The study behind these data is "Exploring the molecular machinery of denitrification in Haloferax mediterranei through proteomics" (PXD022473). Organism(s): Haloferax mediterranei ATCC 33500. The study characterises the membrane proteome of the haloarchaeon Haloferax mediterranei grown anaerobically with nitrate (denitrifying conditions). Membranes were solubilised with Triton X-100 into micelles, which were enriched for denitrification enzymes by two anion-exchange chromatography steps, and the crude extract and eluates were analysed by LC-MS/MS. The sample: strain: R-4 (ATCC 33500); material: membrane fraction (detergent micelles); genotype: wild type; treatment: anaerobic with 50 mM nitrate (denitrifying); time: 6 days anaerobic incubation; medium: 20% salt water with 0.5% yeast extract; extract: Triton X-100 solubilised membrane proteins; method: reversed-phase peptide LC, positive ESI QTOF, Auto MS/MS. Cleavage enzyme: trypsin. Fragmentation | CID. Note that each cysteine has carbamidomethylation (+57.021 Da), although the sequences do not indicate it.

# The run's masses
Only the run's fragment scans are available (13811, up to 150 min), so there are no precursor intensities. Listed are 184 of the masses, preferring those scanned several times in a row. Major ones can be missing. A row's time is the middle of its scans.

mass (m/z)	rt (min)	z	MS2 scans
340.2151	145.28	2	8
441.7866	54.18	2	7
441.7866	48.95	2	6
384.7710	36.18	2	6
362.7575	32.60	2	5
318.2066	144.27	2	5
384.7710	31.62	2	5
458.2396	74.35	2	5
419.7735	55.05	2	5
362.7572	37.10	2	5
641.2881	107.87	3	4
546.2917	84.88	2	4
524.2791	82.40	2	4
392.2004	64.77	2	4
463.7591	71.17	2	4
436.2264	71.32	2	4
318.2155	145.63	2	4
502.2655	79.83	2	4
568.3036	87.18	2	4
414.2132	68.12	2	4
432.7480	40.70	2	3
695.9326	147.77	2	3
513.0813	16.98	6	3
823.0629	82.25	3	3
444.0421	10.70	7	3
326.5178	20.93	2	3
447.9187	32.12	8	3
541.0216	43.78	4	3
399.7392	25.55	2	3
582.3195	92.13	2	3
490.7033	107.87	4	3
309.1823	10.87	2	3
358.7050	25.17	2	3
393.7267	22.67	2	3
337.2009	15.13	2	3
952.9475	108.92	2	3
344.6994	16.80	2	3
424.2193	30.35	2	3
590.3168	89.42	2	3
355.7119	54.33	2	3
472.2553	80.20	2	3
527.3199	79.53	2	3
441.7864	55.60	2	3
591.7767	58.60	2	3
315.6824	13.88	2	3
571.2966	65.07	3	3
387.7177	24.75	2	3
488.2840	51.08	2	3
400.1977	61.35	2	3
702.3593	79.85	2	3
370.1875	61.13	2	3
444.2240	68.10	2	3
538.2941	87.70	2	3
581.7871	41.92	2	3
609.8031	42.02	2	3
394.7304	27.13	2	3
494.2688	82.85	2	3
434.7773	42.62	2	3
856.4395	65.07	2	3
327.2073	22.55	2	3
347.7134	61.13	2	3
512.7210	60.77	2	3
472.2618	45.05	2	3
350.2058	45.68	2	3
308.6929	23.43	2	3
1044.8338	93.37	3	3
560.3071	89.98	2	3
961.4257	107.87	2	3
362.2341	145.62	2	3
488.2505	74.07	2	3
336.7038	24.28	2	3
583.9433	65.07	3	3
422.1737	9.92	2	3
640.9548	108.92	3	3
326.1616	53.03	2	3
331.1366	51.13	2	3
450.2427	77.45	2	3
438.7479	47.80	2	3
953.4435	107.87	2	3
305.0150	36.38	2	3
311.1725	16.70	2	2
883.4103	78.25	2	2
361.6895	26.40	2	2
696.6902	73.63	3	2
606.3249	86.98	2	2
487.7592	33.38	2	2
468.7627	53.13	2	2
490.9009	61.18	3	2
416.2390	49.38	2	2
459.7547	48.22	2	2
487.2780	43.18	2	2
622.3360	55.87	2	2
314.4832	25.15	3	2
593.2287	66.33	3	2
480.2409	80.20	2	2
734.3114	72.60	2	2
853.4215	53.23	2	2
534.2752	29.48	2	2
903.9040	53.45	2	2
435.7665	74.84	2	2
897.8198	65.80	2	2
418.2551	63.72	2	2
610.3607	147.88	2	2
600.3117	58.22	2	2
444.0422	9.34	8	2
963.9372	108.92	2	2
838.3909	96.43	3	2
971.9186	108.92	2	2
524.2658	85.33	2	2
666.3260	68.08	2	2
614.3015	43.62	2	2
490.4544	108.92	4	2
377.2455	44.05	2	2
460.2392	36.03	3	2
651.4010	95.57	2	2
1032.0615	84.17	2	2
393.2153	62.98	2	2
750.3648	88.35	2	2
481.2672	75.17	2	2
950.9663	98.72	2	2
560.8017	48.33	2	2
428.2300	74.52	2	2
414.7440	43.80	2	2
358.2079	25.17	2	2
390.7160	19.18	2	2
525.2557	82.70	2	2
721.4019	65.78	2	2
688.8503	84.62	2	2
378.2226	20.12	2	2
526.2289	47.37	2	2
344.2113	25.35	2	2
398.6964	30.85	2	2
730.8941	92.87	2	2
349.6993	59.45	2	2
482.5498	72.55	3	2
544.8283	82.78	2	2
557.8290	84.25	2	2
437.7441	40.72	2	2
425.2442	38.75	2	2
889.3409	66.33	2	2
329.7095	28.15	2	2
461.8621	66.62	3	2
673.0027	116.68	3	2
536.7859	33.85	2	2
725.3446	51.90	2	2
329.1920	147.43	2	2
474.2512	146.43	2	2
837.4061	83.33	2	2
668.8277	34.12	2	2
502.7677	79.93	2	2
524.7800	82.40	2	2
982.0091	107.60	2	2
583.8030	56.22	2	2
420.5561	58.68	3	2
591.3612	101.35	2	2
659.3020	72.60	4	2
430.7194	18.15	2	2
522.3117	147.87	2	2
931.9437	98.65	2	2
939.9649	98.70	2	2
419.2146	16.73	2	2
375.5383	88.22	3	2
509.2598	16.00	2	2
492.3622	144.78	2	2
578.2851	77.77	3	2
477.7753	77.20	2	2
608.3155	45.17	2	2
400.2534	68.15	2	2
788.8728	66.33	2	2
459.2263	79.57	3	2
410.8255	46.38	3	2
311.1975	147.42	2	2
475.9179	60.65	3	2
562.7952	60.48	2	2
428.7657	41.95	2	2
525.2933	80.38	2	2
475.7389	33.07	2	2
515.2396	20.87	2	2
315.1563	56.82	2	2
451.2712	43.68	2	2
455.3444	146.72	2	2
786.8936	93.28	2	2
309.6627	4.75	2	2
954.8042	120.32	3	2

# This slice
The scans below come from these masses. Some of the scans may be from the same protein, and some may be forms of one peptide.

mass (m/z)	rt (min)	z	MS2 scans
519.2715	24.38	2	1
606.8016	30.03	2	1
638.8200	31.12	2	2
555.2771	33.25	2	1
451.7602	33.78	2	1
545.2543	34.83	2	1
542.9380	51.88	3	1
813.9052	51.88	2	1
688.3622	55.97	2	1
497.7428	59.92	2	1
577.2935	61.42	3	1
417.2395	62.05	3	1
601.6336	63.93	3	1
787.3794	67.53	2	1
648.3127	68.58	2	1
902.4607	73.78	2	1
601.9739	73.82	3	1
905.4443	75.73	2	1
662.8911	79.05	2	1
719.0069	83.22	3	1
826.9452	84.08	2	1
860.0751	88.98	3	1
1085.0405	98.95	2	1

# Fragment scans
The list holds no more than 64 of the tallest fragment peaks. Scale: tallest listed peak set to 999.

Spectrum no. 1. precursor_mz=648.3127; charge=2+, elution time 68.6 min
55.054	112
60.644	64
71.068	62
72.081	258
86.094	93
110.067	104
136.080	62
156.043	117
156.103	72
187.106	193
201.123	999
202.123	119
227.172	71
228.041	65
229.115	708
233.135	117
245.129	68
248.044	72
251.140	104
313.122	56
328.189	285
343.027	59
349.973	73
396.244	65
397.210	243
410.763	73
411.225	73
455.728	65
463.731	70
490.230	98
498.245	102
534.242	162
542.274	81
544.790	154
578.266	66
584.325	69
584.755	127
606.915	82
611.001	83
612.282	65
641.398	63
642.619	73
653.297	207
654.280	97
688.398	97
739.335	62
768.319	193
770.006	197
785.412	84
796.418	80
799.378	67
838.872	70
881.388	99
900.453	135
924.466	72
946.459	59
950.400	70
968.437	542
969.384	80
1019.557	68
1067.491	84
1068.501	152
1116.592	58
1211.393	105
Match: DLVSLDYPMDK (confident)
From: Glycosyl transferase (HFX_1581, I3R4X7)
Ion assignments: 72.081 (imm V), 86.094 (imm L/I), 187.106 (internal VS), 201.123 (a2), 229.115 (b2), 328.189 (b3), 397.210 (b4-H2O), 490.230 (y4), 653.297 (y5), 768.319 (y6), 881.388 (y7), 968.437 (y8), 1067.491 (y9)

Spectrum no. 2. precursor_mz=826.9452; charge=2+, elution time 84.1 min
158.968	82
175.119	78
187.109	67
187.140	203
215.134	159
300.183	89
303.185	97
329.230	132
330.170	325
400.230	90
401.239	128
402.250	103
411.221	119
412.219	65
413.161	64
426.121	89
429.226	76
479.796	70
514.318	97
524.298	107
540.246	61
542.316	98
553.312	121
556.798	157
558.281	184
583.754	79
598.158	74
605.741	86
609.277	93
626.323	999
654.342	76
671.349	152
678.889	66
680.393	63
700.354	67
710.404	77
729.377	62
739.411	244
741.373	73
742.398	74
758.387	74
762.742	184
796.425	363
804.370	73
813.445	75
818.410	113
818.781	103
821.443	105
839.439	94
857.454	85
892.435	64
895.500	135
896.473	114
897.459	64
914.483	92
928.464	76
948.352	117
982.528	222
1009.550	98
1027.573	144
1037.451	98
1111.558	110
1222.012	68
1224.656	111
Match: TIDVLESVGIPEPGAR (confident)
From: Nickel import system ATP-binding protein NikD (BM92_06240, A0A059TRL8)
Ion assignments: 175.119 (y1), 187.109 (internal SV), 330.170 (b3), 400.230 (y4), 401.239 (a4), 411.221 (b4-H2O), 429.226 (b4), 514.318 (a5), 524.298 (b5-H2O), 542.316 (b5), 626.323 (y6), 671.349 (b6), 739.411 (y7), 758.387 (b7), 796.425 (y8), 839.439 (b8-H2O), 857.454 (b8), 895.500 (y9), 896.473 (b9-H2O), 914.483 (b9), 982.528 (y10), 1009.550 (b10-H2O), 1027.573 (b10), 1111.558 (y11), 1224.656 (y12)

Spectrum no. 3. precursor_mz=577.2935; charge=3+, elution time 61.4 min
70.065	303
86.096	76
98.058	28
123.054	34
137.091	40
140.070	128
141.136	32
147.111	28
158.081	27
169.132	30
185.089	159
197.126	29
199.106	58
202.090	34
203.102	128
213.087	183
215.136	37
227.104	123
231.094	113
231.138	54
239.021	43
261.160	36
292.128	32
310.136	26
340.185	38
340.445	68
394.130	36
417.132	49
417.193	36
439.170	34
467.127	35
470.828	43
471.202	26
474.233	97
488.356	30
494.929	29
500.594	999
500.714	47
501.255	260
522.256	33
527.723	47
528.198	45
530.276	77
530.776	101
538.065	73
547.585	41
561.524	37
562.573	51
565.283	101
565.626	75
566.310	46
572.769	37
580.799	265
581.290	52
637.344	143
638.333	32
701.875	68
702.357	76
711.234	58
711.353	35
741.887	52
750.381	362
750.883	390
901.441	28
Match: ETPELTLLEEDERR (fairly confident)
From: Glycosyl transferase (HFX_1581, I3R4X7)
Ion assignments: 70.065 (imm P), 86.096 (imm L/I), 203.102 (a2), 213.087 (b2-H2O), 231.094 (b2), 310.136 (b3-H2O), 340.185 (internal PEL), 417.193 (y6^2+), 500.594 (y12^3+), 530.276 (y8^2+), 530.776 (y8^2+ isotope), 580.799 (y9^2+), 637.344 (y10^2+), 701.875 (y11^2+), 741.887 (y12-NH3^2+), 750.381 (y12^2+), 750.883 (y12^2+ isotope)

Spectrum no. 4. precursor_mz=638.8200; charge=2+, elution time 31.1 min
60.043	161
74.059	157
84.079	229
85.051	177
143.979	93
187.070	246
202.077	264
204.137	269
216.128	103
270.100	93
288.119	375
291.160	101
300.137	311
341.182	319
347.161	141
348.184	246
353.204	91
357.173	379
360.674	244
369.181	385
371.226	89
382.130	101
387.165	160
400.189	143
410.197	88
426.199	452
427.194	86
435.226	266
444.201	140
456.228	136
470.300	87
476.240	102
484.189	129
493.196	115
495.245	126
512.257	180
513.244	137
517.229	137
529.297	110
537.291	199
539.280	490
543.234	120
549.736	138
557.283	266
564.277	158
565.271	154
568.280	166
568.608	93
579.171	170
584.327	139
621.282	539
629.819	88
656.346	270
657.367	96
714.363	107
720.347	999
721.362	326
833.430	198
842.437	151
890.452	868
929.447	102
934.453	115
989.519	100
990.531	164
Match: GETVGLVGESGSGK (tentative) or GETVGIVGESGSGK (doubtful)
These differ only by I and L, which have the same mass.
From: Nickel import system ATP-binding protein NikD (BM92_06240, A0A059TRL8)
Ion assignments (top candidate): 60.043 (imm S), 74.059 (imm T), 84.079 (imm K-NH3), 187.070 (b2), 204.137 (y2), 288.119 (b3), 291.160 (y3), 348.184 (y4), 360.674 (y8^2+), 369.181 (b4-H2O), 371.226 (internal TVGL), 426.199 (b5-H2O), 435.226 (y5), 444.201 (b5), 529.297 (a6), 539.280 (b6-H2O), 557.283 (b6), 621.282 (y7), 629.819 (precursor-H2O^2+), 656.346 (b7), 720.347 (y8), 833.430 (y9), 842.437 (b9), 890.452 (y10), 929.447 (b10), 989.519 (y11)

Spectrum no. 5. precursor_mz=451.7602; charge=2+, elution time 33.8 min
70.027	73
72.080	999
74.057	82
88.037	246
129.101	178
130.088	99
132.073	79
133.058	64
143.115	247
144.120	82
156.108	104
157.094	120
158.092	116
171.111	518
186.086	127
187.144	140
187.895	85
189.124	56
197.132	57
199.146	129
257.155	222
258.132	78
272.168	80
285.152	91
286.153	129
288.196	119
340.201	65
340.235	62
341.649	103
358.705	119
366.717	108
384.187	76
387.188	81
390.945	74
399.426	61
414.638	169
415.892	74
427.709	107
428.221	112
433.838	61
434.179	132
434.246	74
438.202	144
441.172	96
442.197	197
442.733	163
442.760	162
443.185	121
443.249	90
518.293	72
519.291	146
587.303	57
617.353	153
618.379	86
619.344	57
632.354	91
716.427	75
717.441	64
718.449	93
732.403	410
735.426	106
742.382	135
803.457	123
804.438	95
Match: NAVVTELR picked at isotope +1 (tentative)
From: Nickel import system ATP-binding protein NikD (BM92_06240, A0A059TRL8), if the peptide is right
Ion assignments: 72.080 (imm V), 158.092 (a2), 186.086 (b2), 257.155 (a3), 285.152 (b3), 288.196 (y2), 518.293 (y4), 617.353 (y5), 716.427 (y6)

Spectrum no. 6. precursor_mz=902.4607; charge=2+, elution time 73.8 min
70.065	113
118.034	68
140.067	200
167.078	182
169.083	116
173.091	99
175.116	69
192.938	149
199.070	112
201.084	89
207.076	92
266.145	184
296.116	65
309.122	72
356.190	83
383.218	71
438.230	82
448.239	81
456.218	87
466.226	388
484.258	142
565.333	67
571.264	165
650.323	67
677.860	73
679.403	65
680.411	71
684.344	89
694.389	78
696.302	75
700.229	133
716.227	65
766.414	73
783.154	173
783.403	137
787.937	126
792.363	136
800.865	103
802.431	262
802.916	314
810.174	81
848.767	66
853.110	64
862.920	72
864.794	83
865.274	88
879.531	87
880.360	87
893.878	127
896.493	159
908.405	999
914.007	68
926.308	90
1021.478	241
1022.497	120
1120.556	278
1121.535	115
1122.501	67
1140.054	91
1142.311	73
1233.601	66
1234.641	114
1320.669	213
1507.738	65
Match: AEPSVSIVLPTYNEER (fairly confident)
From: Glycosyl transferase (HFX_1581, I3R4X7)
Ion assignments: 70.065 (imm P), 173.091 (a2), 175.116 (y1), 201.084 (b2), 466.226 (b5-H2O), 571.264 (b6), 684.344 (b7), 783.403 (b8), 896.493 (b9), 908.405 (y7), 1021.478 (y8), 1120.556 (y9), 1320.669 (y11)

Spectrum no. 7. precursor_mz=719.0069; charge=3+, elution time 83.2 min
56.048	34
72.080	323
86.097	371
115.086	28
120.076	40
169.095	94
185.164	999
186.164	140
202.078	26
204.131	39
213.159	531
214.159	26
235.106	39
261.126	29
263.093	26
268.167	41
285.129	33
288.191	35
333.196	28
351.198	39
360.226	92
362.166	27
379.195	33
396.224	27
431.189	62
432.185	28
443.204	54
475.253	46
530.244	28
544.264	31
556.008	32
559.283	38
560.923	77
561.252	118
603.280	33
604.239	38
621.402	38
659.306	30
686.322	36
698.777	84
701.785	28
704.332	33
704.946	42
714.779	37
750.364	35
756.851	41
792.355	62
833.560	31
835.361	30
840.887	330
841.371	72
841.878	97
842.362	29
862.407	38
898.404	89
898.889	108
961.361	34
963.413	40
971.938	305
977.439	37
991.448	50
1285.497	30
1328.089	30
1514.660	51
Match: VIFDPAVQYMEASHSEFGK (confident)
From: Glycosyl transferase (HFX_1581, I3R4X7)
Ion assignments: 72.080 (imm V), 86.097 (imm L/I), 169.095 (internal PA), 185.164 (a2), 204.131 (y2), 213.159 (b2), 268.167 (internal PAV), 351.198 (y3), 360.226 (b3), 396.224 (internal PAVQ), 431.189 (internal FDPA), 475.253 (b4), 559.283 (internal PAVQY), 686.322 (y6-H2O), 704.332 (y6), 756.851 (y13^2+), 792.355 (y14^2+), 840.887 (y15^2+), 862.407 (y8), 898.404 (y16^2+), 963.413 (y17-NH3^2+), 971.938 (y17^2+), 991.448 (y9)

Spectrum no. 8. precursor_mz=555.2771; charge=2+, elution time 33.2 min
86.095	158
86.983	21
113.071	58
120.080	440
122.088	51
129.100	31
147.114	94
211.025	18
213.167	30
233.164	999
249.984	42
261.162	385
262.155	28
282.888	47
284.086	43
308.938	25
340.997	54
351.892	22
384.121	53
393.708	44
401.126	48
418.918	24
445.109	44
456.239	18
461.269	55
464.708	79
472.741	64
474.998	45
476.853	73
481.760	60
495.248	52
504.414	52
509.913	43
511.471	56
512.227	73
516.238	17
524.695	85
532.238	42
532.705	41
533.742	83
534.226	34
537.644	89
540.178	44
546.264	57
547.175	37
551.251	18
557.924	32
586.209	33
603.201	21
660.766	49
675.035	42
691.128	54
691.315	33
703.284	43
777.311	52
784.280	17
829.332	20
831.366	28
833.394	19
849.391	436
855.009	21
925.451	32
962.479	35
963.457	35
Match: FLGTDDQSVK (fairly confident)
From: Nickel import system ATP-binding protein NikD (BM92_06240, A0A059TRL8)
Ion assignments: 86.095 (imm L/I), 120.080 (imm F), 147.114 (y1), 233.164 (a2), 261.162 (b2), 461.269 (y4), 472.741 (y9-H2O^2+), 516.238 (b5-H2O), 546.264 (precursor-H2O^2+), 691.315 (y6), 849.391 (y8), 962.479 (y9), 963.457 (b9)

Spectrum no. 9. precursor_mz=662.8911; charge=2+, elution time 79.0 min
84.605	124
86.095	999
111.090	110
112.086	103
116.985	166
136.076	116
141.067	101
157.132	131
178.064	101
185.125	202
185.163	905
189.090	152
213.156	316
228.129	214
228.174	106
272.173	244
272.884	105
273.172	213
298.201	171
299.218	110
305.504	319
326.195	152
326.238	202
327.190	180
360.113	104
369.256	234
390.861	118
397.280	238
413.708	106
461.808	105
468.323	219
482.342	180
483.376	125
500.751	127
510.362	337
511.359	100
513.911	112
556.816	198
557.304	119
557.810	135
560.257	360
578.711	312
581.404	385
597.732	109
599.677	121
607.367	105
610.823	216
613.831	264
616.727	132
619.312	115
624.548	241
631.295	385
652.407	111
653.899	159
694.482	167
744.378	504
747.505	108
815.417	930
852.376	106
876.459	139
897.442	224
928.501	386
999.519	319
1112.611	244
Match: VLIAIALACQPR (confident)
From: Nickel import system ATP-binding protein NikD (BM92_06240, A0A059TRL8)
Ion assignments: 86.095 (imm L/I), 112.086 (imm R-NH3), 185.163 (a2), 213.156 (b2), 272.173 (y2), 326.238 (b3), 397.280 (b4), 510.362 (b5), 556.816 (y10^2+), 560.257 (y4), 581.404 (b6), 631.295 (y5), 694.482 (b7), 744.378 (y6), 747.505 (b8-H2O), 815.417 (y7), 928.501 (y8), 1112.611 (y10)

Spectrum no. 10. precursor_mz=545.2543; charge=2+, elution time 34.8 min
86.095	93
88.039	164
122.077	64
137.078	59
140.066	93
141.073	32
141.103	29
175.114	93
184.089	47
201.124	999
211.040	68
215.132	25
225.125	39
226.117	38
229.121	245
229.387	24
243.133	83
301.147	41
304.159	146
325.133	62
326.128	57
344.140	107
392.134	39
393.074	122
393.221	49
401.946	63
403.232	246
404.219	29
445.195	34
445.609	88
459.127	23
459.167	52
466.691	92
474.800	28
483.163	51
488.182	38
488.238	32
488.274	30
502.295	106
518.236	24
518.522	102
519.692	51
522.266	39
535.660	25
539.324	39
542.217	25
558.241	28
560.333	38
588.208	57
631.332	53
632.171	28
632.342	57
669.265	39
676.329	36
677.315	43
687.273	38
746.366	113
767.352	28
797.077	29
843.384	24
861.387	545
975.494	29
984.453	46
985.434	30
Match: DIDDEVVER (confident)
From: Nickel import system ATP-binding protein NikD (BM92_06240, A0A059TRL8)
Ion assignments: 86.095 (imm L/I), 88.039 (a1), 175.114 (y1), 201.124 (a2), 229.121 (b2), 243.133 (y4-NH3^2+), 304.159 (y2), 326.128 (b3-H2O), 344.140 (b3), 403.232 (y3), 459.167 (b4), 502.295 (y4), 588.208 (b5), 631.332 (y5), 669.265 (b6-H2O), 687.273 (b6), 746.366 (y6), 843.384 (y7-H2O), 861.387 (y7)

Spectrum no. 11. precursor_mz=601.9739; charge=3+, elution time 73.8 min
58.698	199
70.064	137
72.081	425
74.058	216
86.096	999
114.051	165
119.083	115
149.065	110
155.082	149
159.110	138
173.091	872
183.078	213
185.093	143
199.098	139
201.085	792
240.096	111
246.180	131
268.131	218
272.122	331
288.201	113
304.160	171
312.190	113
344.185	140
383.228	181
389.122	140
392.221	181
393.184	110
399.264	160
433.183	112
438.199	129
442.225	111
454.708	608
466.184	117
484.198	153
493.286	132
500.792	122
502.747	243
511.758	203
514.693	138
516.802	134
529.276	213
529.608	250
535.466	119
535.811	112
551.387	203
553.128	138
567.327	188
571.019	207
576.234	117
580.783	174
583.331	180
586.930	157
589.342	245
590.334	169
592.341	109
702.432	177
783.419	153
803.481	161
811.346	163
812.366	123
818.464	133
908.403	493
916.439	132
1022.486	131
Same neutral mass as scan 6, in a different charge state and at about the same time. The peaks in common include scan 6's b2, b8 and y7.
Match: AEPSVSIVLPTYNEER (fairly confident)
From: Glycosyl transferase (HFX_1581, I3R4X7)
Ion assignments: 70.064 (imm P), 72.081 (imm V), 86.096 (imm L/I), 173.091 (a2), 183.078 (b2-H2O), 201.085 (b2), 304.160 (y2), 312.190 (internal LPT), 454.708 (y7^2+), 783.419 (b8), 811.346 (y6), 908.403 (y7)

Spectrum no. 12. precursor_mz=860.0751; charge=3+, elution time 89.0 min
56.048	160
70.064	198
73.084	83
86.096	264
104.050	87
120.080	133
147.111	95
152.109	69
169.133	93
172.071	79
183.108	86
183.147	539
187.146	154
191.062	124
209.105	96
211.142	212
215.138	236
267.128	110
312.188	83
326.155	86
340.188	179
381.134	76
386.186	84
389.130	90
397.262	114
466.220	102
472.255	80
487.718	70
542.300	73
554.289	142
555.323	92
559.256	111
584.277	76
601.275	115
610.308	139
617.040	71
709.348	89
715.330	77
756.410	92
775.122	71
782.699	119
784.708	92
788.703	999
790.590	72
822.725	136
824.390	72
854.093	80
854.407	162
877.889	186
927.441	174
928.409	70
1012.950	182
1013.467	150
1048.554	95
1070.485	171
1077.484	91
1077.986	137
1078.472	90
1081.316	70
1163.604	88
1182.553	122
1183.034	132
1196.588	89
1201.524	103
Match: LTPIEGNVPDLIDMPEGCHFAPR (fairly confident)
From: Nickel import system ATP-binding protein NikD (BM92_06240, A0A059TRL8)
Ion assignments: 70.064 (imm P), 86.096 (imm L/I), 104.050 (imm M), 120.080 (imm F), 187.146 (a2), 215.138 (b2), 312.188 (b3), 340.188 (internal PIE), 601.275 (y10^2+), 610.308 (y5-NH3), 715.330 (y12^2+), 788.703 (y21^3+), 854.093 (precursor-H2O^3+), 854.407 (precursor-NH3^3+), 877.889 (y15^2+), 927.441 (y16^2+), 1012.950 (y18^2+), 1070.485 (y9), 1077.484 (y19^2+), 1077.986 (y19^2+ isotope), 1182.553 (y21^2+), 1201.524 (y10)

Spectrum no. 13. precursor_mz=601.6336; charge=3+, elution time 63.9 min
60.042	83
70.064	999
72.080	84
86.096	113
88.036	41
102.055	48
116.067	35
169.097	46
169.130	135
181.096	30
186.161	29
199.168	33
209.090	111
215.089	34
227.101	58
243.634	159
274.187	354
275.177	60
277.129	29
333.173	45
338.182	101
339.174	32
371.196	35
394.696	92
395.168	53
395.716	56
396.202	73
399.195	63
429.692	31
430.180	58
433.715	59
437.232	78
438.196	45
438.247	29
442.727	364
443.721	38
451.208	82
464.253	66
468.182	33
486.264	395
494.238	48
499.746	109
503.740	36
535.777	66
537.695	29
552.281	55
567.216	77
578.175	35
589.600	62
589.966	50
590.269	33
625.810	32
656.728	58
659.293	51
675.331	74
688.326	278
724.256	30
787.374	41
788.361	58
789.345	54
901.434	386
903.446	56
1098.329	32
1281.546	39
Match: EPLDVHDLPVSDPDVR (fairly confident)
From: Nickel import system ATP-binding protein NikD (BM92_06240, A0A059TRL8)
Ion assignments: 70.064 (imm P), 72.080 (imm V), 86.096 (imm L/I), 102.055 (a1), 209.090 (b2-H2O), 227.101 (b2), 243.634 (y4^2+), 274.187 (y2), 433.715 (y8-H2O^2+), 442.727 (y8^2+), 486.264 (y4), 499.746 (b9-H2O^2+), 688.326 (y6), 788.361 (b7-H2O), 901.434 (b8-H2O)

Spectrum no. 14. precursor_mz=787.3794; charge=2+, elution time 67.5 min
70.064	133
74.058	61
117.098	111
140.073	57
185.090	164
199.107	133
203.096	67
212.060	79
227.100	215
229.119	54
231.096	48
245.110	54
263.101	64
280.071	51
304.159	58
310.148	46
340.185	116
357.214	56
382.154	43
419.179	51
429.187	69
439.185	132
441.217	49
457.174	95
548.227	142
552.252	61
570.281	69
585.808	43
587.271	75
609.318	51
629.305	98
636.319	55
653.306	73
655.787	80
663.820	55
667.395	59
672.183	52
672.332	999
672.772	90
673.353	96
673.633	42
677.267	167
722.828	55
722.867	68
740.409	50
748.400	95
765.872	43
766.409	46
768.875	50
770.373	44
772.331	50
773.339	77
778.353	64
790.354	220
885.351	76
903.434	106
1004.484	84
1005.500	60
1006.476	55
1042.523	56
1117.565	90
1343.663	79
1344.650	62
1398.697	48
Match: ETPELTLLEEDER (confident)
From: Glycosyl transferase (HFX_1581, I3R4X7)
Ion assignments: 70.064 (imm P), 74.058 (imm T), 199.107 (internal TP), 227.100 (internal PE), 231.096 (b2), 304.159 (y2), 340.185 (internal PEL), 419.179 (y3), 439.185 (b4-H2O), 548.227 (y4), 570.281 (b5), 653.306 (b6-H2O), 663.820 (y11-NH3^2+), 667.395 (internal PELTLL), 672.332 (y11^2+), 677.267 (y5), 722.867 (y12^2+), 772.331 (y6-H2O), 790.354 (y6), 903.434 (y7), 1004.484 (y8), 1117.565 (y9), 1343.663 (y11)

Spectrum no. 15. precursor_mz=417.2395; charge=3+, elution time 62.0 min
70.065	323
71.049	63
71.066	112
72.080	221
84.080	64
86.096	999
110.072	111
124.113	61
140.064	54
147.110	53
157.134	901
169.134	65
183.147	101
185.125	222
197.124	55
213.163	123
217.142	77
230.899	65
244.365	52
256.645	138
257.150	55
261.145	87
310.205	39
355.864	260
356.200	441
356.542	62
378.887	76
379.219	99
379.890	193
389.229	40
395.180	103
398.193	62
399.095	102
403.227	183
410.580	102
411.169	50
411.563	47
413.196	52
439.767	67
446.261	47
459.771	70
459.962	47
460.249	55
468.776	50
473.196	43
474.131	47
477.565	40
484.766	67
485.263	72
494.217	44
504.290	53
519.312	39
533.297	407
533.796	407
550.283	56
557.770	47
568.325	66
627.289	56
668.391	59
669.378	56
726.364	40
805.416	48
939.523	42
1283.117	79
Match: unassigned

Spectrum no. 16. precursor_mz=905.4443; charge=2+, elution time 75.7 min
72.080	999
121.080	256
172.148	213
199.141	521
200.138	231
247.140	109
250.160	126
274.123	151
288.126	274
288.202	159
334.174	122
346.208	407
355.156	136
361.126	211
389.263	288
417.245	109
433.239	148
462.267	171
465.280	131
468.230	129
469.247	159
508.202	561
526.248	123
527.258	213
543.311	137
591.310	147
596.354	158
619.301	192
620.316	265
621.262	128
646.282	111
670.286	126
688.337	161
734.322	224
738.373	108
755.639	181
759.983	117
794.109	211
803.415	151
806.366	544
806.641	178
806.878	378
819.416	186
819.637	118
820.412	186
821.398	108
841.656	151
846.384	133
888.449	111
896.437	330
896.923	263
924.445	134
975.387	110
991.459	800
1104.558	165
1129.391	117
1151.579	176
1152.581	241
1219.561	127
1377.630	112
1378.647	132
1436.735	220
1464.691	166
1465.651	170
Match: VVFSGTDLSGLDSDELR (confident)
From: Nickel import system ATP-binding protein NikD (BM92_06240, A0A059TRL8)
Ion assignments: 72.080 (imm V), 199.141 (b2), 247.140 (internal VF), 288.202 (y2), 334.174 (internal VFS), 346.208 (b3), 417.245 (y3), 433.239 (b4), 591.310 (b6), 619.301 (y5), 688.337 (b7-H2O), 734.322 (y6), 806.366 (y15^2+), 819.416 (b8), 820.412 (b8 isotope), 888.449 (b9-H2O), 896.437 (precursor-H2O^2+), 896.923 (precursor-NH3^2+), 991.459 (y9), 1104.558 (y10), 1219.561 (y11), 1377.630 (y13), 1464.691 (y14)

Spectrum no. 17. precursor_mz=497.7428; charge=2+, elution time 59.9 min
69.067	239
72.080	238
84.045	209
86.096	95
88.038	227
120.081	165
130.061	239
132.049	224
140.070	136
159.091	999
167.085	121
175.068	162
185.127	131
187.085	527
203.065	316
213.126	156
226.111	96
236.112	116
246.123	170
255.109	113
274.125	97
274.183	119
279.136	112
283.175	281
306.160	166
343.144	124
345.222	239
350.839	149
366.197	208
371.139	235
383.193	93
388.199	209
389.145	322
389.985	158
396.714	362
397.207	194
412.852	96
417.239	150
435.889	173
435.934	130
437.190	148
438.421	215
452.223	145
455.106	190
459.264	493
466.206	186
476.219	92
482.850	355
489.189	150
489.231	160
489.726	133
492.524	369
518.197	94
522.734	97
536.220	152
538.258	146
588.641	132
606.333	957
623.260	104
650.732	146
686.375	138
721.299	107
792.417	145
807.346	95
Match: DSWFNAVR (fairly confident)
From: Nickel import system ATP-binding protein NikD (BM92_06240, A0A059TRL8)
Ion assignments: 72.080 (imm V), 88.038 (a1), 120.081 (imm F), 159.091 (imm W), 175.068 (a2), 203.065 (b2), 274.183 (y2), 345.222 (y3), 371.139 (b3-H2O), 388.199 (y6-NH3^2+), 389.145 (b3), 396.714 (y6^2+), 459.264 (y4), 489.231 (precursor-NH3^2+), 518.197 (b4-H2O), 536.220 (b4), 606.333 (y5), 721.299 (b6), 792.417 (y6)

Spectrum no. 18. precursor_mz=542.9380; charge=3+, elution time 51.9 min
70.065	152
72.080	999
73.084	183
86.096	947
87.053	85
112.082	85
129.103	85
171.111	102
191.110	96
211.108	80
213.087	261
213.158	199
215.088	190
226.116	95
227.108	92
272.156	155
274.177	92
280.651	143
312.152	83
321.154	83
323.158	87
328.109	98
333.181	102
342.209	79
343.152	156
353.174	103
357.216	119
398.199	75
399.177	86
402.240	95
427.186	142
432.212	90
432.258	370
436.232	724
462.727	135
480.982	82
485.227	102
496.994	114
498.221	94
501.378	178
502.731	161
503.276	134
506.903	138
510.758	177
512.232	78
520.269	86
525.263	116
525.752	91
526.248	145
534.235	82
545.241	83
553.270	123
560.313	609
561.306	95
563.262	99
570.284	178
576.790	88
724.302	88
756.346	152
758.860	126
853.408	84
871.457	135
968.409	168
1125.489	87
Match: EAAANLADPDVGAVTGR (fairly confident)
From: Glycosyl transferase (HFX_1581, I3R4X7)
Ion assignments: 70.065 (imm P), 72.080 (imm V), 73.084 (imm V isotope), 86.096 (imm L/I), 171.111 (internal AV), 213.087 (internal DP), 312.152 (internal PDV), 328.109 (internal DPD), 432.258 (y4), 436.232 (y9^2+), 485.227 (y10-NH3^2+), 560.313 (y6), 570.284 (b6), 756.346 (b8), 871.457 (y9)

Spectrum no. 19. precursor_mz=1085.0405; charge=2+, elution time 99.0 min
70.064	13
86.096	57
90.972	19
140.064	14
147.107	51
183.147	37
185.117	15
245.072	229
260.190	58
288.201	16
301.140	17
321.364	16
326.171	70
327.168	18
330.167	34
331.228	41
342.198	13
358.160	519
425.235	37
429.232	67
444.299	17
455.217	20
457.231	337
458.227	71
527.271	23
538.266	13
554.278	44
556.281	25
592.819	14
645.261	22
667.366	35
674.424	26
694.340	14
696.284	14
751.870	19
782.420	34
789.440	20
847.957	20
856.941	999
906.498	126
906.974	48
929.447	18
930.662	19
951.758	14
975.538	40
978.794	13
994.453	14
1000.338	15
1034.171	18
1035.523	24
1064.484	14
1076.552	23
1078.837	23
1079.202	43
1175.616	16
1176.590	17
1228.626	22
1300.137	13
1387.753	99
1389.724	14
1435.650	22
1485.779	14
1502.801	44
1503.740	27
Match: DEIVPIDPDSIADDTELALK (fairly confident)
From: Glycosyl transferase (HFX_1581, I3R4X7)
Ion assignments: 70.064 (imm P), 86.096 (imm L/I), 245.072 (b2), 326.171 (internal PID), 330.167 (a3), 331.228 (y3), 358.160 (b3), 429.232 (a4), 457.231 (b4), 554.278 (b5), 667.366 (b6), 694.340 (y13^2+), 751.870 (y14^2+), 789.440 (y7), 856.941 (y16^2+), 1076.552 (precursor-NH3^2+), 1175.616 (y11), 1176.590 (b11-H2O)

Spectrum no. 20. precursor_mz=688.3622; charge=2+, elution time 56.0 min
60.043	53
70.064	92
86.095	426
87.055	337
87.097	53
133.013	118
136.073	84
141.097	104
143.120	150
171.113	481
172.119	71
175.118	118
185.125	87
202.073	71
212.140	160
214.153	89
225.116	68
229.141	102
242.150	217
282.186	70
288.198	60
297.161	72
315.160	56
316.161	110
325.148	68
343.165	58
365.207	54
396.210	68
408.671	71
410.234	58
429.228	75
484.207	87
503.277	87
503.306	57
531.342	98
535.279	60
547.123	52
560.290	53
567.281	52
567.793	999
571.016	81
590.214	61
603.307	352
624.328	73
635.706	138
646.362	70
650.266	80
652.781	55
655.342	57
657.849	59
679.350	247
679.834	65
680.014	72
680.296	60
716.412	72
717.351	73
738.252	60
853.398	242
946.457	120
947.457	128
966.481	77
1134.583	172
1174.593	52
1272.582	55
Match: GLAPALNDAYAATK (fairly confident)
From: Glycosyl transferase (HFX_1581, I3R4X7)
Ion assignments: 70.064 (imm P), 86.095 (imm L/I), 87.055 (imm N), 136.073 (imm Y), 143.120 (a2), 171.113 (b2), 172.119 (b2 isotope), 185.125 (internal LA), 214.153 (a3), 242.150 (b3), 410.234 (b5), 535.279 (y5-H2O), 567.793 (y11^2+), 603.307 (y12^2+), 624.328 (y6), 679.350 (precursor-H2O^2+), 679.834 (precursor-NH3^2+), 853.398 (y8), 966.481 (y9), 1134.583 (y11)

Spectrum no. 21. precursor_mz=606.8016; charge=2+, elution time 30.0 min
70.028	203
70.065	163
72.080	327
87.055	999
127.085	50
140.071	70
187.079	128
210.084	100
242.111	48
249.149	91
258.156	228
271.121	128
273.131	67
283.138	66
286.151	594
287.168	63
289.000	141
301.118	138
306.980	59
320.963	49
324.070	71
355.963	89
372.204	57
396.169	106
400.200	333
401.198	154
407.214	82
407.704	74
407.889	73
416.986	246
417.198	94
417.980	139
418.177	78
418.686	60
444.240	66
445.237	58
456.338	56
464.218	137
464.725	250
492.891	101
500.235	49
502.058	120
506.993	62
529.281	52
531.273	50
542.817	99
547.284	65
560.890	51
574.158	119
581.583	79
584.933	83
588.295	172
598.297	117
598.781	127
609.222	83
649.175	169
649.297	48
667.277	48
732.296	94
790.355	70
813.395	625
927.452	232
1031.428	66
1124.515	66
Match: VWNPQGSPAEK (confident)
From: Glycosyl transferase (HFX_1581, I3R4X7)
Ion assignments: 70.065 (imm P), 72.080 (imm V), 87.055 (imm N), 242.111 (internal GSP), 258.156 (a2), 283.138 (internal PQG), 286.151 (b2), 372.204 (a3), 400.200 (b3), 407.214 (y8^2+), 444.240 (y4), 464.218 (y9^2+), 531.273 (y5), 588.295 (y6), 598.297 (precursor-NH3^2+), 813.395 (y8), 927.452 (y9)

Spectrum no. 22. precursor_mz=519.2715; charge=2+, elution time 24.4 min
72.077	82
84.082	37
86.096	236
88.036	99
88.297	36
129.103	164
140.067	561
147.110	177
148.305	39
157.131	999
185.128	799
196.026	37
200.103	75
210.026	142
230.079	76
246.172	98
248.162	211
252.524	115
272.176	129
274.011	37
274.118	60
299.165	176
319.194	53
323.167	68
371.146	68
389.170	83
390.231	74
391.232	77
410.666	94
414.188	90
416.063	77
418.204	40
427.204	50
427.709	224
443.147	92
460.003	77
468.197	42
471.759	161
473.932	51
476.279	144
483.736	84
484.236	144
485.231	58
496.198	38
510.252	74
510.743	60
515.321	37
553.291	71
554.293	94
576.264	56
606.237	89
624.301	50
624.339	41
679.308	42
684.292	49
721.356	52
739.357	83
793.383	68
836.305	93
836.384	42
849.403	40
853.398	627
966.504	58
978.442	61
Match: ALNDAYAATK (fairly confident)
From: Glycosyl transferase (HFX_1581, I3R4X7)
Ion assignments: 86.096 (imm L/I), 129.103 (y1-H2O), 147.110 (y1), 157.131 (a2), 185.128 (b2), 248.162 (y2), 299.165 (b3), 319.194 (y3), 390.231 (y4), 414.188 (b4), 418.204 (y8-H2O^2+), 427.204 (y8^2+), 468.197 (b5-NH3), 483.736 (y9^2+), 485.231 (b5), 510.252 (precursor-H2O^2+), 510.743 (precursor-NH3^2+), 553.291 (y5), 624.339 (y6), 721.356 (y7-H2O), 739.357 (y7), 836.384 (y8-NH3), 853.398 (y8)

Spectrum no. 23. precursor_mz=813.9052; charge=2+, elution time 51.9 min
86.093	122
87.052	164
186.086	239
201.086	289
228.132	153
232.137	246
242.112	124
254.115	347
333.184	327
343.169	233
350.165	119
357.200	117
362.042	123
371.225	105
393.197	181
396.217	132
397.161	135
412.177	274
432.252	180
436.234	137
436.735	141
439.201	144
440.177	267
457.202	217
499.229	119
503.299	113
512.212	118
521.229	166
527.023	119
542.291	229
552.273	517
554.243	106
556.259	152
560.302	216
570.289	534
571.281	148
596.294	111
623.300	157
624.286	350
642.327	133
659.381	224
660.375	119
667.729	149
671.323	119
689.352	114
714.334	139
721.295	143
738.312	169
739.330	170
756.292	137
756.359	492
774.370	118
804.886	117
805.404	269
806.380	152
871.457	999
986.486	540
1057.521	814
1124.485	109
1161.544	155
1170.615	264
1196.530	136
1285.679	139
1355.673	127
The same neutral mass as scan 18, at another charge and at about the same time. Recurring here: scan 18's b6, b8, y4, y9 and y9^2+.
Match: EAAANLADPDVGAVTGR (confident)
From: Glycosyl transferase (HFX_1581, I3R4X7)
Ion assignments: 186.086 (internal AN), 201.086 (b2), 228.132 (internal NL), 232.137 (y2), 254.115 (b3-H2O), 333.184 (y3), 432.252 (y4), 436.234 (y9^2+), 436.735 (y9^2+ isotope), 439.201 (b5-H2O), 440.177 (b5-NH3), 457.202 (b5), 503.299 (y5), 542.291 (a6), 552.273 (b6-H2O), 570.289 (b6), 659.381 (y7), 739.330 (b8-NH3), 756.359 (b8), 805.404 (precursor-NH3^2+), 871.457 (y9), 986.486 (y10), 1057.521 (y11), 1170.615 (y12), 1355.673 (y14)

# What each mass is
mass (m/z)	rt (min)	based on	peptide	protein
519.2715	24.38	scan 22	ALNDAYAATK	Glycosyl transferase (I3R4X7)
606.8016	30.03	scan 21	VWNPQGSPAEK	Glycosyl transferase (I3R4X7)
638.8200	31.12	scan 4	GETVGLVGESGSGK (I or L uncertain)	Nickel import system ATP-binding protein NikD (A0A059TRL8)
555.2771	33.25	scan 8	FLGTDDQSVK	Nickel import system ATP-binding protein NikD (A0A059TRL8)
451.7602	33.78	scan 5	NAVVTELR picked at isotope +1 (only a guess)	Nickel import system ATP-binding protein NikD (A0A059TRL8), if the peptide is right
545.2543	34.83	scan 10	DIDDEVVER	Nickel import system ATP-binding protein NikD (A0A059TRL8)
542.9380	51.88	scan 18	EAAANLADPDVGAVTGR	Glycosyl transferase (I3R4X7)
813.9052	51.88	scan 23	EAAANLADPDVGAVTGR	Glycosyl transferase (I3R4X7)
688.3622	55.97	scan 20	GLAPALNDAYAATK	Glycosyl transferase (I3R4X7)
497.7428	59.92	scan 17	DSWFNAVR	Nickel import system ATP-binding protein NikD (A0A059TRL8)
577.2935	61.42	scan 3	ETPELTLLEEDERR	Glycosyl transferase (I3R4X7)
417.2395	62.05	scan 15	no label	-
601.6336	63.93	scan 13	EPLDVHDLPVSDPDVR	Nickel import system ATP-binding protein NikD (A0A059TRL8)
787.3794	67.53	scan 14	ETPELTLLEEDER	Glycosyl transferase (I3R4X7)
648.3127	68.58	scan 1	DLVSLDYPMDK	Glycosyl transferase (I3R4X7)
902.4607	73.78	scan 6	AEPSVSIVLPTYNEER	Glycosyl transferase (I3R4X7)
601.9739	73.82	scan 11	AEPSVSIVLPTYNEER	Glycosyl transferase (I3R4X7)
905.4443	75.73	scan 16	VVFSGTDLSGLDSDELR	Nickel import system ATP-binding protein NikD (A0A059TRL8)
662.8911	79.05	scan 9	VLIAIALACQPR	Nickel import system ATP-binding protein NikD (A0A059TRL8)
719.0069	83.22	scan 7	VIFDPAVQYMEASHSEFGK	Glycosyl transferase (I3R4X7)
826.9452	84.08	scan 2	TIDVLESVGIPEPGAR	Nickel import system ATP-binding protein NikD (A0A059TRL8)
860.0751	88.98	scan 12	LTPIEGNVPDLIDMPEGCHFAPR	Nickel import system ATP-binding protein NikD (A0A059TRL8)
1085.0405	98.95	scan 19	DEIVPIDPDSIADDTELALK	Glycosyl transferase (I3R4X7)

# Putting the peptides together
- Scans 1, 3, 6, 7, 11, 14, 18, 19, 20, 21, 22 and 23: 10 peptides of Glycosyl transferase (HFX_1581, I3R4X7). These scans cover residues 32-42, 45-60, 68-78, 103-130, 150-166, 210-229 and 237-255 of its 384 residues.
- Scans 2, 4, 8, 9, 10, 12, 13, 16 and 17: 9 peptides of Nickel import system ATP-binding protein NikD (BM92_06240, A0A059TRL8). These scans cover residues 34-47, 149-156, 165-189, 205-216, 308-330, 407-416, 459-475 and 504-519 of its 899 residues. Scan 5 may belong here too.